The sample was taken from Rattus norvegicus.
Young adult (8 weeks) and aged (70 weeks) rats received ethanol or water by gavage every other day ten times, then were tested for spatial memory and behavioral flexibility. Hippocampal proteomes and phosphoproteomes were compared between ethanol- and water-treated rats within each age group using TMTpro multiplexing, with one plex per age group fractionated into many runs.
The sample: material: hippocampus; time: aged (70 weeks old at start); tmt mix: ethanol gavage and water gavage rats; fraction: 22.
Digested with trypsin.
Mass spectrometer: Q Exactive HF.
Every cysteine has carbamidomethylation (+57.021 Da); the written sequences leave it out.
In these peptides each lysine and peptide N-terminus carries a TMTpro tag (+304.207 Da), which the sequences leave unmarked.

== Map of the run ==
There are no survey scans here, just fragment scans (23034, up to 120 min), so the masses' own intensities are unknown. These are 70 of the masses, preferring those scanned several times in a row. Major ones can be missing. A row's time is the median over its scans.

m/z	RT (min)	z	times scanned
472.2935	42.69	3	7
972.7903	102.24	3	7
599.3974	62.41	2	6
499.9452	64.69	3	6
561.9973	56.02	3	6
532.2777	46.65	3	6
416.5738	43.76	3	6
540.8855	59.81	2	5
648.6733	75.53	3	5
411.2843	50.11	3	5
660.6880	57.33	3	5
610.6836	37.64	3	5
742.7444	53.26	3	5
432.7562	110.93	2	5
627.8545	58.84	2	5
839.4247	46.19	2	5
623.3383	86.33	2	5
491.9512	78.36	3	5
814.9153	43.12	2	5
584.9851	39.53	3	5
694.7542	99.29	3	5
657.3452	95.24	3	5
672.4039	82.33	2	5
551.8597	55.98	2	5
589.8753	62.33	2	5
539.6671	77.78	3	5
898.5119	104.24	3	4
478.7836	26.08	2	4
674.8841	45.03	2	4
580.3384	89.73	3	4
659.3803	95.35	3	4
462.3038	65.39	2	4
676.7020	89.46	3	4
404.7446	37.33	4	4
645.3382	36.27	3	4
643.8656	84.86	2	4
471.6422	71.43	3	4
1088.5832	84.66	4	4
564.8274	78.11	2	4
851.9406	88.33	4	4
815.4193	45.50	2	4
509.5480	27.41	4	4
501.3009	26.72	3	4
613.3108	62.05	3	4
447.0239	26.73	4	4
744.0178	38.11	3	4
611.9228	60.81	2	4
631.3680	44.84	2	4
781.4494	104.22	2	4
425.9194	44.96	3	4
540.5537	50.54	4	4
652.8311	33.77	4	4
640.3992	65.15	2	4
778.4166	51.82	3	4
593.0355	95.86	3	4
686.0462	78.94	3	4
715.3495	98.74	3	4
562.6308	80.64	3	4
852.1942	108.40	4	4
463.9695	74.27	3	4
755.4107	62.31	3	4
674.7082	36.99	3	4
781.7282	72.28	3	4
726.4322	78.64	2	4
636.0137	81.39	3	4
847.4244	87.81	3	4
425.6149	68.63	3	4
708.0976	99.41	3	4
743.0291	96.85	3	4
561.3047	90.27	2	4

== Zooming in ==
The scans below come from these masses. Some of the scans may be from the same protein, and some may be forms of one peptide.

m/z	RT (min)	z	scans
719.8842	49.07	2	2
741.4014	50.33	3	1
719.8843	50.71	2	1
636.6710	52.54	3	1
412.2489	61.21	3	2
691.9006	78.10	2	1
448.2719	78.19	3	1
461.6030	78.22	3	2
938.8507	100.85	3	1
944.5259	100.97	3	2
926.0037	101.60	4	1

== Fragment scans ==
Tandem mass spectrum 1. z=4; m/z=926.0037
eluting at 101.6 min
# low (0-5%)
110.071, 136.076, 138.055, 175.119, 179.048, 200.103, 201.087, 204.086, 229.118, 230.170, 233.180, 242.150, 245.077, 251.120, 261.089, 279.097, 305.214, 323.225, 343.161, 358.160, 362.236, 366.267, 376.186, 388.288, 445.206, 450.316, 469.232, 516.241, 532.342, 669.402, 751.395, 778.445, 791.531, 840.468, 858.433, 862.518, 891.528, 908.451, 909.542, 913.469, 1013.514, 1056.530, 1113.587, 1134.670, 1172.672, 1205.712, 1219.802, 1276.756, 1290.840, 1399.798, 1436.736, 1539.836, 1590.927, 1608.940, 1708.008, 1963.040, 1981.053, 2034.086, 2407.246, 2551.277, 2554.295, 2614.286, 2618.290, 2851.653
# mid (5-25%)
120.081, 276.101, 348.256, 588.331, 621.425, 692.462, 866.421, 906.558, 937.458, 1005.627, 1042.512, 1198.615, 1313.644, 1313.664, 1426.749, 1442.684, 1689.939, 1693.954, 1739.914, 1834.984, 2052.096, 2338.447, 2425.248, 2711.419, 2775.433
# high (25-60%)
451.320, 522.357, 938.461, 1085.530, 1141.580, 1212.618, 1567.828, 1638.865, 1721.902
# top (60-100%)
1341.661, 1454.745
Top candidate: QVHDEEVAELLATLQASSQAAAEVDVAVAK
Estimated probability: 0.99
Assignments: y1+ 451.320, y2+ 522.357, y3+ 621.425, y4+ 692.462, y5+ 791.531, y6+ 906.558, y7+ 1005.627, y8+ 1134.670, y9+ 1205.712, b2+ 532.342, b3+ 669.402, b5+ 913.469, b6+ 1042.512, b7+ 1141.580, b8+ 1212.618, b9+ 1341.661, b10+ 1454.745, b11+ 1567.828, b12+ 1638.865, b13+ 1739.914, b15+ 1981.053, b16+ 2052.096, b18++ 1113.587, b20+ 2425.248, b10-H2O+ 1436.736, b13-H2O+ 1721.902, b14-H2O+ 1834.984, b15-H2O+ 1963.040, b16-H2O+ 2034.086, b20-H2O+ 2407.246, a9+ 1313.664, a10+ 1426.749, a11+ 1539.836, int QA 200.103, int AE 201.087, int EV 229.118, int LQ 242.150, int DE 245.077, int AAAE 343.161, int EEV 358.160, imm. H 110.071, whole tag 305.214

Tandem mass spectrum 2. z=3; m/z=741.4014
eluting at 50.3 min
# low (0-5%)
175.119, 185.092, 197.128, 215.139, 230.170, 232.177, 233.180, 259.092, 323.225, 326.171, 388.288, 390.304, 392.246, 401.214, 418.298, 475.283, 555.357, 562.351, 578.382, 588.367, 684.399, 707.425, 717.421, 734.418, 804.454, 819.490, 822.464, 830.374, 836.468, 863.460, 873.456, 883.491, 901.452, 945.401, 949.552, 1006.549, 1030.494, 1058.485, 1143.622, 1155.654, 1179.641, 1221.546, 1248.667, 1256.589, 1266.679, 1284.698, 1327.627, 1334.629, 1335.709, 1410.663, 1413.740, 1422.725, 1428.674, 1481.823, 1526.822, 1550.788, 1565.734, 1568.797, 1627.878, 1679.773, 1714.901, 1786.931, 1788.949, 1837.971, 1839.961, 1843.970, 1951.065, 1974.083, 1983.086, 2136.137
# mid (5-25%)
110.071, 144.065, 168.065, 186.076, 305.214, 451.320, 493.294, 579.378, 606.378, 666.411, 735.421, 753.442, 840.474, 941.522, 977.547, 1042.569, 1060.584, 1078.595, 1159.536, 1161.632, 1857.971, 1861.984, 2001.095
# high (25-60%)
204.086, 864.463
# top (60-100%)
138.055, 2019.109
Top candidate: STIEEITTSSSQK and O-linked sugar of composition HexNAc1 (+203.079 Da), position not fixed by the fragments
Estimated probability: 0.90
Assignments: y1+ 451.320, y2+ 579.378, y3+ 666.411, y4+ 753.442, y5+ 840.474, y6+ 941.522, y7+ 1042.569, y8+ 1155.654, y9+ 1284.698, y10+ 1413.740, y11+ 1526.822, y12+ 1627.878, b1+ 392.246, b2+ 493.294, b3+ 606.378, b4+ 735.421, b5+ 864.463, b6+ 977.547, b7+ 1078.595, b8+ 1179.641, b9+ 1266.679, b12+ 1568.797, y2-NH3+ 562.351, y5-H2O+ 822.464, b2-H2O+ 475.283, b3-H2O+ 588.367, b7-H2O+ 1060.584, b8-H2O+ 1161.632, b9-H2O+ 1248.667, b11-H2O+ 1422.725, b12-H2O+ 1550.788, a3+ 578.382, a4+ 707.425, a5+ 836.468, a6+ 949.552, oxonium HexNAc fragment 138.055, oxonium HexNAc fragment 144.065, oxonium HexNAc-2H2O 168.065, oxonium HexNAc-H2O 186.076, oxonium HexNAc 204.086, Y0+ 2019.109, int TI-H2O 197.128, int TI 215.139, int EE 259.092, whole tag 305.214

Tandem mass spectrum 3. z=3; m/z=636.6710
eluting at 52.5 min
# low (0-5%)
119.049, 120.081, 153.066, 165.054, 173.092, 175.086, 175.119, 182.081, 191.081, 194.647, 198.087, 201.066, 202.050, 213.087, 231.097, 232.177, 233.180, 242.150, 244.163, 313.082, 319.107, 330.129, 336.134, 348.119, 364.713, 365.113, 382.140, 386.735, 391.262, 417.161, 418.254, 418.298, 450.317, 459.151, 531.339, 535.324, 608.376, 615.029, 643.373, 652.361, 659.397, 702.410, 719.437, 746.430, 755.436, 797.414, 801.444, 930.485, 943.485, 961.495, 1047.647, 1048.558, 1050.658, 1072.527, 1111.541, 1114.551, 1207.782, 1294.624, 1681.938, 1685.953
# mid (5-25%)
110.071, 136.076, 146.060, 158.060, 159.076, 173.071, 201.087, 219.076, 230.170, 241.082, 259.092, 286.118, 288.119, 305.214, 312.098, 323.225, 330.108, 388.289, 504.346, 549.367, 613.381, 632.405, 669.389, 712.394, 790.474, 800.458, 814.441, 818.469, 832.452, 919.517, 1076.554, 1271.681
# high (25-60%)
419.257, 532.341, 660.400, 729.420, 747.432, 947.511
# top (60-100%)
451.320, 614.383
Top candidate: NLQSAEEW(diox)YK
Estimated probability: 0.90
Assignments: y1+ 451.320, y2+ 614.383, y3+ 832.452, y4+ 961.495, b1+ 419.257, b2+ 532.341, b3+ 660.400, b4+ 747.432, b5+ 818.469, b6+ 947.511, b7+ 1076.554, b8+ 1294.624, y3-H2O+ 814.441, y4-H2O+ 943.485, y5-H2O+ 1072.527, b3-NH3+ 643.373, b4-H2O+ 729.420, b5-H2O+ 800.458, b5-NH3+ 801.444, b6-NH3+ 930.485, a1+ 391.262, a2+ 504.346, a3+ 632.405, a4+ 719.437, a5+ 790.474, a6+ 919.517, a7+ 1048.558, int SA 159.076, int AE-CO 173.092, int AE 201.087, int EE-CO 231.097, int EE-H2O 241.082, int LQ 242.150, int EE 259.092, int SAE 288.119, int EW(diox)-H2O 330.108, int AEE 330.129, int EW(diox) 348.119, int W(diox)Y 382.140, int SAEE 417.161, imm. Y 136.076, whole tag 305.214

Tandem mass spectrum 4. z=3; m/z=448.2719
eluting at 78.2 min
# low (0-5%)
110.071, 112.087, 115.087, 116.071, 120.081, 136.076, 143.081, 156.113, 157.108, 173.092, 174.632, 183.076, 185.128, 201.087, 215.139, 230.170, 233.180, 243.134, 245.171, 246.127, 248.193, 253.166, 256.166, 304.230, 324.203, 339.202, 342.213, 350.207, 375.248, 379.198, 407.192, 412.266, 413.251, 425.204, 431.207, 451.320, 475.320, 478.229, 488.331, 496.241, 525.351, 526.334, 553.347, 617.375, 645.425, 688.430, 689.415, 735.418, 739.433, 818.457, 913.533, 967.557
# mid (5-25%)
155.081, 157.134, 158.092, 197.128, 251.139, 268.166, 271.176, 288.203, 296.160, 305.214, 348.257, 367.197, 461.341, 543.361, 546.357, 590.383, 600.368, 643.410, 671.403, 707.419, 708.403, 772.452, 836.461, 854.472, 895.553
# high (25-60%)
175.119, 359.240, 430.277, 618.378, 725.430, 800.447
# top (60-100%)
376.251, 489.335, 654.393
Top candidate: ALEAE(-h2o)LAALR
Estimated probability: 0.90
Assignments: y1+ 175.119, y2+ 288.203, y3+ 359.240, y4+ 430.277, y5+ 543.361, y6+ 654.393, y7+ 725.430, y8+ 854.472, y9+ 967.557, b1+ 376.251, b2+ 489.335, b3+ 618.378, b4+ 689.415, b5+ 800.447, b6+ 913.533, y1-H2O+ 157.108, y1-NH3+ 158.092, y2-NH3+ 271.176, y3-NH3+ 342.213, y4-H2O+ 412.266, y4-NH3+ 413.251, y5-NH3+ 526.334, y7-H2O+ 707.419, y7-NH3+ 708.403, y8-H2O+ 836.461, b3-H2O+ 600.368, b4-H2O+ 671.403, a1+ 348.257, a2+ 461.341, a3+ 590.383, a5+ 772.452, int AA-CO 115.087, int AA 143.081, int AE(-h2o)-CO 155.081, int LA-CO 157.134, int EA-CO 173.092, int AE(-h2o) 183.076, int LA 185.128, int EA 201.087, int LE-CO 215.139, int LE 243.134, int LAA 256.166, int AE(-h2o)L 296.160, int AE(-h2o)LA 367.197, int LEAE(-h2o) 425.204, imm. R-NH3 112.087, whole tag 305.214

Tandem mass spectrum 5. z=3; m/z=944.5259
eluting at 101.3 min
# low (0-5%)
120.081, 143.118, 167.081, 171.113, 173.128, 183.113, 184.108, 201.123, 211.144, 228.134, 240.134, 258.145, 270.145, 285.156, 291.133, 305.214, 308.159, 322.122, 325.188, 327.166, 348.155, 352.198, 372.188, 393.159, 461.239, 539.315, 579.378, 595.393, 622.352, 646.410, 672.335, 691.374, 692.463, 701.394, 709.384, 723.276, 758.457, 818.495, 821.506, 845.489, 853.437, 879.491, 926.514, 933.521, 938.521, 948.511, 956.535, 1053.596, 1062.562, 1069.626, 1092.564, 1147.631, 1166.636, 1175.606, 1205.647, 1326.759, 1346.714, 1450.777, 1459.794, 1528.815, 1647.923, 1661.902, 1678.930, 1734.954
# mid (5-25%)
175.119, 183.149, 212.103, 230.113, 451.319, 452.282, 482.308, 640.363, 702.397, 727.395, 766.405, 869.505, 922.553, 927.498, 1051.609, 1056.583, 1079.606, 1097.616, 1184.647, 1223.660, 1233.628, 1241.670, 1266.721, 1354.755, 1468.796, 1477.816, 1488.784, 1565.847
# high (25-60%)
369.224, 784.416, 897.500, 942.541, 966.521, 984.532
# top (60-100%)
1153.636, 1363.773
Top candidate: FSTSGLSISGLNPLPNPSYLLPPR
Estimated probability: 0.99
Assignments: y1+ 175.119, y3+ 369.224, y4+ 482.308, y5+ 595.393, y6+ 758.457, y7+ 845.489, y8+ 942.541, y9+ 1056.583, y10+ 1153.636, y11+ 1266.721, y12+ 1363.773, y13+ 1477.816, y15+ 1647.923, y16+ 1734.954, b1+ 452.282, b2+ 539.315, b3+ 640.363, b4+ 727.395, b5+ 784.416, b6+ 897.500, b7+ 984.532, b8+ 1097.616, b9+ 1184.647, b10+ 1241.670, b11+ 1354.755, b12+ 1468.796, b13+ 1565.847, b14+ 1678.930, y3-NH3+ 352.198, y13-H2O+ 1459.794, b3-H2O+ 622.352, b4-H2O+ 709.384, b5-H2O+ 766.405, b6-H2O+ 879.491, b7-H2O+ 966.521, b8-H2O+ 1079.606, b9-H2O+ 1166.636, b10-H2O+ 1223.660, b12-H2O+ 1450.777, b14-NH3+ 1661.902, a6+ 869.505, a7+ 956.535, a8+ 1069.626, a11+ 1326.759, precursor-H2O+++ 938.521, int GL-CO 143.118, int GL 171.113, int LS-CO 173.128, int LS-H2O 183.113, int PL-CO 183.149, int NP-CO 184.108, int LS 201.123, int PL 211.144, int NP 212.103, int LN 228.134, int SGL-H2O 240.134, int SGL 258.145, int GLN 285.156, int LNP 325.188, int PSY 348.155, int SGLN 372.188, int PSYL 461.239, int PNPSYL 672.335, imm. F 120.081, whole tag 305.214

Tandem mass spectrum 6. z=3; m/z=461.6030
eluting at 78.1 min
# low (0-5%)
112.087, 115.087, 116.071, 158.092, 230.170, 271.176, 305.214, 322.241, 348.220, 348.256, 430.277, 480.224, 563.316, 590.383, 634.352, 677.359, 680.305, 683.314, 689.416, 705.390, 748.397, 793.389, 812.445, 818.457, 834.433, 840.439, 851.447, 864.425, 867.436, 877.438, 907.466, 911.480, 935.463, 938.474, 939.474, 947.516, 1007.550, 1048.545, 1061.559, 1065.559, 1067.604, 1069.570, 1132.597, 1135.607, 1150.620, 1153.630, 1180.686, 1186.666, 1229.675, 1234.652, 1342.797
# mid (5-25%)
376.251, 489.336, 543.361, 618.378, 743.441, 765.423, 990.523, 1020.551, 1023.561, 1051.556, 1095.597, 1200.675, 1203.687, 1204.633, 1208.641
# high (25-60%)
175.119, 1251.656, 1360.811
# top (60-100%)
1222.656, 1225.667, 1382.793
Against scan 4, this peptide measures about 39.99 Da heavier. Shared peaks include that scan's b1+, b2+, b3+, b4+, y1+, y4+ and y5+. Shifted by that mass: scan 4's b5+ to 840.439, y7+ to 765.423, y9+ to 1007.550.
Top candidate: ALEAELAALR plus a sodium ion in place of a proton (+21.982 Da), site not determined
Estimated probability: 0.90
Assignments: y1+ 175.119, y4+ 430.277, y5+ 543.361, y7+ 765.423, y9+ 1007.550, b1+ 376.251, b2+ 489.336, b3+ 618.378, b4+ 689.416, b5+ 840.439, b8+ 1095.597, y1-NH3+ 158.092, y2-NH3+ 271.176, y6-NH3+ 677.359, y7-NH3+ 748.397, y8-NH3+ 877.438, y9-NH3+ 990.523, a1+ 348.256, a3+ 590.383, a5+ 812.445, a8+ 1067.604, precursor+ 1382.793, imm. R-NH3 112.087, whole tag 305.214

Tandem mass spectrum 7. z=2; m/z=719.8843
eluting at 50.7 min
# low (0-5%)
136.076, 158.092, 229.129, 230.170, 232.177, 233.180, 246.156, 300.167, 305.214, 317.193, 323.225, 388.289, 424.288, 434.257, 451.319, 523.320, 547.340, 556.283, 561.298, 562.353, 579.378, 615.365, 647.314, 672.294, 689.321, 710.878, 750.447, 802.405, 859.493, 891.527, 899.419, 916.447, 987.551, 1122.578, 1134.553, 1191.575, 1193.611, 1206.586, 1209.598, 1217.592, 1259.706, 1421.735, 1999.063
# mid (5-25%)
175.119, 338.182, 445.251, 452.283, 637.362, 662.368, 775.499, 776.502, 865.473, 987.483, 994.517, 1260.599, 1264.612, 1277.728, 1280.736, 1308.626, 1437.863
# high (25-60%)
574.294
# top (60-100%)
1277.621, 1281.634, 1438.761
Top candidate: FANLN(deam)EQAAR
Estimated probability: 0.99
Assignments: y1+ 175.119, y2+ 246.156, y3+ 317.193, y4+ 445.251, y5+ 574.294, y6+ 689.321, y7+ 802.405, y8+ 916.447, y9+ 987.483, b1+ 452.283, b2+ 523.320, b3+ 637.362, b4+ 750.447, b5+ 865.473, b6+ 994.517, b7+ 1122.578, b8+ 1193.611, y1-NH3+ 158.092, y2-NH3+ 229.129, y3-NH3+ 300.167, y5-H2O+ 556.283, y6-NH3+ 672.294, y8-NH3+ 899.419, a1+ 424.288, precursor-H2O++ 710.878, precursor+ 1438.761, whole tag 305.214

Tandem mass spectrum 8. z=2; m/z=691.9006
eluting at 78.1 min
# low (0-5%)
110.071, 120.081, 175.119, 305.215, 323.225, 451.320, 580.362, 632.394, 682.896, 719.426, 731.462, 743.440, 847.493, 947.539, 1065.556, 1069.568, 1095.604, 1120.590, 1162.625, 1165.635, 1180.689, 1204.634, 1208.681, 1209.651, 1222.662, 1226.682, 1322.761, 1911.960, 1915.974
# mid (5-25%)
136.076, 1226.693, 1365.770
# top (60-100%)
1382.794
Top candidate: ALEAELAALR plus a sodium ion in place of a proton (+21.982 Da), site not determined
Estimated probability: 0.40
Assignments: y1+ 175.119, y7+ 743.440, b8+ 1095.604, b9+ 1208.681, a9+ 1180.689, precursor-H2O++ 682.896, precursor+ 1382.794, whole tag 305.215

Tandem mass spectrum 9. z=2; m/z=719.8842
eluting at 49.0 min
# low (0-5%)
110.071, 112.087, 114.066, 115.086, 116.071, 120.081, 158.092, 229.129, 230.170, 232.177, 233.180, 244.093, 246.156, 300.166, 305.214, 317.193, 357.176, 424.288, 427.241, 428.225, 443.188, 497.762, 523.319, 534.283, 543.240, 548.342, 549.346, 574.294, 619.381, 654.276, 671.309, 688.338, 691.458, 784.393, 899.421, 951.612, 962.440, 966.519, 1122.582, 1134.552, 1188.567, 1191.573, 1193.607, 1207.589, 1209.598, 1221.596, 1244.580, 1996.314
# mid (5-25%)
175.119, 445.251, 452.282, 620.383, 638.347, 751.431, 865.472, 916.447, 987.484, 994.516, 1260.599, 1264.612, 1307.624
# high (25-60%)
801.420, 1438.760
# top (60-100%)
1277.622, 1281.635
Same precursor as scan 7, but 2 min earlier. A modification may sit on another residue here, which would move the fragments between the two sites. Shared peaks include that scan's b8+, y1+, y2+, y3+, y4+, y5+, y8+ and y9+.
Top candidate: FAN(deam)LNEQAAR
Estimated probability: 0.99
Assignments: y1+ 175.119, y2+ 246.156, y3+ 317.193, y4+ 445.251, y5+ 574.294, y6+ 688.338, y7+ 801.420, y8+ 916.447, y9+ 987.484, b1+ 452.282, b2+ 523.319, b3+ 638.347, b4+ 751.431, b5+ 865.472, b6+ 994.516, b7+ 1122.582, b8+ 1193.607, y1-NH3+ 158.092, y2-NH3+ 229.129, y3-NH3+ 300.166, y4-H2O+ 427.241, y4-NH3+ 428.225, y6-NH3+ 671.309, y7-NH3+ 784.393, y8-NH3+ 899.421, a1+ 424.288, a6+ 966.519, precursor+ 1438.760, int LNE 357.176, int NEQA 443.188, imm. R-NH3 112.087, imm. F 120.081, whole tag 305.214

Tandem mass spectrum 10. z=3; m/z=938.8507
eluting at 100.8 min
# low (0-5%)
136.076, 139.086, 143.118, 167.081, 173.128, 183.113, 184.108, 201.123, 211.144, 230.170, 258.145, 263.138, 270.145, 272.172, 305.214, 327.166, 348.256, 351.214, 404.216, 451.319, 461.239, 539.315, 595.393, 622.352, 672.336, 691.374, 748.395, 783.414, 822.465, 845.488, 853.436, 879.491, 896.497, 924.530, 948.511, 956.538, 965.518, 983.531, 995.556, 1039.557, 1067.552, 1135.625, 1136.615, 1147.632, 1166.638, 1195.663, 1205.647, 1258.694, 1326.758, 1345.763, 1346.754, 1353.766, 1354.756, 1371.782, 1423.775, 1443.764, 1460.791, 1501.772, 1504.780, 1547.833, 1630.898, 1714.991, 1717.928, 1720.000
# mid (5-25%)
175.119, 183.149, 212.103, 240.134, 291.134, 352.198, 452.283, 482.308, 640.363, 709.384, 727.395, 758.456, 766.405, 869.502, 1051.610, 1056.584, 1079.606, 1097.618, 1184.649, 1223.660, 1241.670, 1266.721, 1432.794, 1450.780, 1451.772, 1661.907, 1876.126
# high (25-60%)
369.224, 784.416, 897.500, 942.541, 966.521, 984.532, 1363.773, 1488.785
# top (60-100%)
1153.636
Compared with scan 5, this peptide measures about 17.03 Da lighter. The peaks in common include scan 5's y5+, y6+, y7+, y8+, y9+, y10+, y11+ and y12+. Moved by the same mass: that scan's b12+ to 1451.772, b14+ to 1661.907, y13+ to 1460.791, y15+ to 1630.898, y16+ to 1717.928.
Top candidate: FSTSGLSISGLN(-nh3)PLPNPSYLLPPR
Estimated probability: 0.90
Assignments: y1+ 175.119, y2+ 272.172, y3+ 369.224, y4+ 482.308, y5+ 595.393, y6+ 758.456, y7+ 845.488, y8+ 942.541, y9+ 1056.584, y10+ 1153.636, y11+ 1266.721, y12+ 1363.773, y13+ 1460.791, y15+ 1630.898, y16+ 1717.928, b1+ 452.283, b2+ 539.315, b3+ 640.363, b4+ 727.395, b5+ 784.416, b6+ 897.500, b7+ 984.532, b8+ 1097.618, b9+ 1184.649, b10+ 1241.670, b11+ 1354.756, b12+ 1451.772, b14+ 1661.907, y3-H2O+ 351.214, y3-NH3+ 352.198, y8-H2O+ 924.530, y9-NH3+ 1039.557, y10-H2O+ 1135.625, y10-NH3+ 1136.615, y12-H2O+ 1345.763, y12-NH3+ 1346.754, y13-NH3+ 1443.764, b3-H2O+ 622.352, b4-H2O+ 709.384, b5-H2O+ 766.405, b6-H2O+ 879.491, b7-H2O+ 966.521, b8-H2O+ 1079.606, b9-H2O+ 1166.638, b10-H2O+ 1223.660, a6+ 869.502, a7+ 956.538, a11+ 1326.758, a12+ 1423.775, int LS-CO 173.128, int LS-H2O 183.113, int PL-CO 183.149, int PN-CO 184.108, int LS 201.123, int PL 211.144, int PN 212.103, int SGL-H2O 240.134, int SGL 258.145, int PSYL 461.239, int PNPSYL 672.336, imm. Y 136.076, whole tag 305.214

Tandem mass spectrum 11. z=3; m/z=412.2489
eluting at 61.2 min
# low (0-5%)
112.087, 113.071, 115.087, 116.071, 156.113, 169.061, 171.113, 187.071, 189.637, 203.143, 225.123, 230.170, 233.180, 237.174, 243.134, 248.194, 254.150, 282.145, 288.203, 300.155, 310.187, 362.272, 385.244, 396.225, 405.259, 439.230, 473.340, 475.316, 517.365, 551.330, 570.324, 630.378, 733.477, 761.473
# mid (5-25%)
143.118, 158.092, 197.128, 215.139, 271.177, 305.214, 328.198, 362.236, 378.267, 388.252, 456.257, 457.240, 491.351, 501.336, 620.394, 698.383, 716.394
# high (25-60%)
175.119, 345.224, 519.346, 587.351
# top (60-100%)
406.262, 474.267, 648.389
Top candidate: TIEIEGLR
Estimated probability: 0.99
Assignments: y1+ 175.119, y2+ 288.203, y3+ 345.224, y4+ 474.267, y5+ 587.351, y6+ 716.394, b1+ 406.262, b2+ 519.346, b3+ 648.389, b4+ 761.473, y1-NH3+ 158.092, y2-NH3+ 271.177, y3-NH3+ 328.198, y4-H2O+ 456.257, y4-NH3+ 457.240, y5-NH3+ 570.324, y6-H2O+ 698.383, b2-H2O+ 501.336, b3-H2O+ 630.378, a1+ 378.267, a2+ 491.351, a3+ 620.394, a4+ 733.477, int GL-CO 143.118, int EG-H2O 169.061, int GL 171.113, int EG 187.071, int IE-CO 215.139, int IE-H2O 225.123, int IE 243.134, int IEG-H2O 282.145, int IEG 300.155, imm. R-NH3 112.087, whole tag 305.214

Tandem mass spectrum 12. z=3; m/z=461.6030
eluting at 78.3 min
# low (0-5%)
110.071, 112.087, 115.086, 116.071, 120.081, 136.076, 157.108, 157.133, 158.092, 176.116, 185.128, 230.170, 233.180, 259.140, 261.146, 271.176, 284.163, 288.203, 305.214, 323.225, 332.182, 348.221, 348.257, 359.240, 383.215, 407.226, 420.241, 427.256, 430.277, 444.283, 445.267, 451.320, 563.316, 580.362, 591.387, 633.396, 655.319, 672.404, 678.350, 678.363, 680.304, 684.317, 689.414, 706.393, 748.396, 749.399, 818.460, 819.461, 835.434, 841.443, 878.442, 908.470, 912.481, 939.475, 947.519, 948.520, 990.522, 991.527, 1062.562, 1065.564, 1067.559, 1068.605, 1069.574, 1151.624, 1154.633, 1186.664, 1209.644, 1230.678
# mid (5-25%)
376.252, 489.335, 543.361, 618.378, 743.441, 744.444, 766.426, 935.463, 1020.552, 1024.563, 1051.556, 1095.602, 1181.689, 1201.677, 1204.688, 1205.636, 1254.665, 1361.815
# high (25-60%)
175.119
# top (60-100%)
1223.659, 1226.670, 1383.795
Same precursor as scan 6 and at about the same time. Shared peaks include that scan's b1+, b2+, b3+, b4+, b8+, y1+, y4+ and y5+.
Top candidate: ALEAELAALR with a sodium ion in place of a proton (+21.982 Da); the site is not settled
Estimated probability: 0.90
Assignments: y1+ 175.119, y2+ 288.203, y3+ 359.240, y4+ 430.277, y5+ 543.361, y7++ 383.215, b1+ 376.252, b2+ 489.335, b3+ 618.378, b4+ 689.414, b7+ 1024.563, b8+ 1095.602, y1-H2O+ 157.108, y1-NH3+ 158.092, y2-NH3+ 271.176, y7-NH3+ 748.396, y9-NH3+ 990.522, a1+ 348.257, imm. R-NH3 112.087, whole tag 305.214

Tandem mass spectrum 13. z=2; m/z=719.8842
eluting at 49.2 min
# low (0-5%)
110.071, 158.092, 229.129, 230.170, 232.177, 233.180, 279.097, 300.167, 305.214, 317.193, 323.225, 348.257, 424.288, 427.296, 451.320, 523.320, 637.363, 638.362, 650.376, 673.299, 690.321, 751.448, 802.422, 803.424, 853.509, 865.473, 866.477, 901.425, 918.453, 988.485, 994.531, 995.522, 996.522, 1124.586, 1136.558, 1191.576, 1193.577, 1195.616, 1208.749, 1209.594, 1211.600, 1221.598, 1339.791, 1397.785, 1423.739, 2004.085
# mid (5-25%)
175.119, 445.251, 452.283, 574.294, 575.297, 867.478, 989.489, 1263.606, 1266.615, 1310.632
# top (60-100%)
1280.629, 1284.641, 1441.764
Same precursor as scan 9 and at about the same time. A modification may sit on another residue here, which would move the fragments between the two sites. The peaks in common include that scan's b1+, b2+, b5+, y1+, y3+, y4+ and y5+.
Top candidate: FANLN(deam)EQAAR
Estimated probability: 0.85
Assignments: y1+ 175.119, y3+ 317.193, y4+ 445.251, y5+ 574.294, b1+ 452.283, b2+ 523.320, b3+ 637.363, b5+ 865.473, y1-NH3+ 158.092, y2-NH3+ 229.129, y3-NH3+ 300.167, a1+ 424.288, whole tag 305.214

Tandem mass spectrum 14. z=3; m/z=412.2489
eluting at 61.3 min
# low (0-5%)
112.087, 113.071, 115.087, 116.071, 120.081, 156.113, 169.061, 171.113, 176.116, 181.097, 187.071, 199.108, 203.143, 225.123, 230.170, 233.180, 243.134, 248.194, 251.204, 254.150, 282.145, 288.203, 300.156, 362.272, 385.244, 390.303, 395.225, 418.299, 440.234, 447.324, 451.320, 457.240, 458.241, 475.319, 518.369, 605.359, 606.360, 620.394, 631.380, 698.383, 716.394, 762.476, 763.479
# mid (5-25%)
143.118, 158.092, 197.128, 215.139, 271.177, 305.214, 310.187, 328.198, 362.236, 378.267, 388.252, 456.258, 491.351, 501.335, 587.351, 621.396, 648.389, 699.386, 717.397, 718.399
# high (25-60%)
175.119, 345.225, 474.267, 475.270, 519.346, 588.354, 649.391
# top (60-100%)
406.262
The same precursor as scan 11 and at about the same time. Shared peaks include scan 11's b2+, b3+, y1+, y2+, y3+, y4+, y5+ and y6+.
Top candidate: TIEIEGLR
Estimated probability: 0.99
Assignments: y1+ 175.119, y2+ 288.203, y3+ 345.225, y4+ 474.267, y5+ 587.351, y6+ 716.394, b1+ 406.262, b2+ 519.346, b3+ 648.389, y1-NH3+ 158.092, y2-NH3+ 271.177, y3-NH3+ 328.198, y4-H2O+ 456.258, y4-NH3+ 457.240, y6-H2O+ 698.383, b2-H2O+ 501.335, a1+ 378.267, a2+ 491.351, a3+ 620.394, int GL-CO 143.118, int EG-H2O 169.061, int GL 171.113, int EG 187.071, int IE-CO 215.139, int IE-H2O 225.123, int IE 243.134, int IEG-H2O 282.145, int IEG 300.156, imm. R-NH3 112.087, whole tag 305.214

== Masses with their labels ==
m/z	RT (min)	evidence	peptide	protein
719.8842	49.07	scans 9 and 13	FAN(deam)LNEQAAR	Ina
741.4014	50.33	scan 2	STIEEITTSSSQK with O-linked sugar of composition HexNAc1 (+203.079 Da); the site is not settled	Ina
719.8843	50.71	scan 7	FANLN(deam)EQAAR	Ina
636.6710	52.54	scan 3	NLQSAEEW(diox)YK	Ina
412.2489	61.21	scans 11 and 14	TIEIEGLR	Ina
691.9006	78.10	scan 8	ALEAELAALR plus a sodium ion in place of a proton (+21.982 Da), site not determined (only a guess)	Ina, if the peptide is right
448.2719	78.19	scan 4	ALEAE(-h2o)LAALR	Ina
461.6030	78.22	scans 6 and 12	ALEAELAALR and a sodium ion in place of a proton (+21.982 Da), position not fixed by the fragments	Ina
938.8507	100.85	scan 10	FSTSGLSISGLN(-nh3)PLPNPSYLLPPR	Ina
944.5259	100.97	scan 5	FSTSGLSISGLNPLPNPSYLLPPR	Ina
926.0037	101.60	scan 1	QVHDEEVAELLATLQASSQAAAEVDVAVAK	Ina

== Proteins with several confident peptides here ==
- Scans 1, 2, 3, 4, 5, 6, 7, 9, 10, 11, 12, 13 and 14: 7 peptides of Alpha-internexin (Ina, P23565). These scans cover residues 121-130, 229-258, 279-288, 291-300, 323-330, 407-430 and 492-504 of its 505 residues. Scan 8 may belong here too.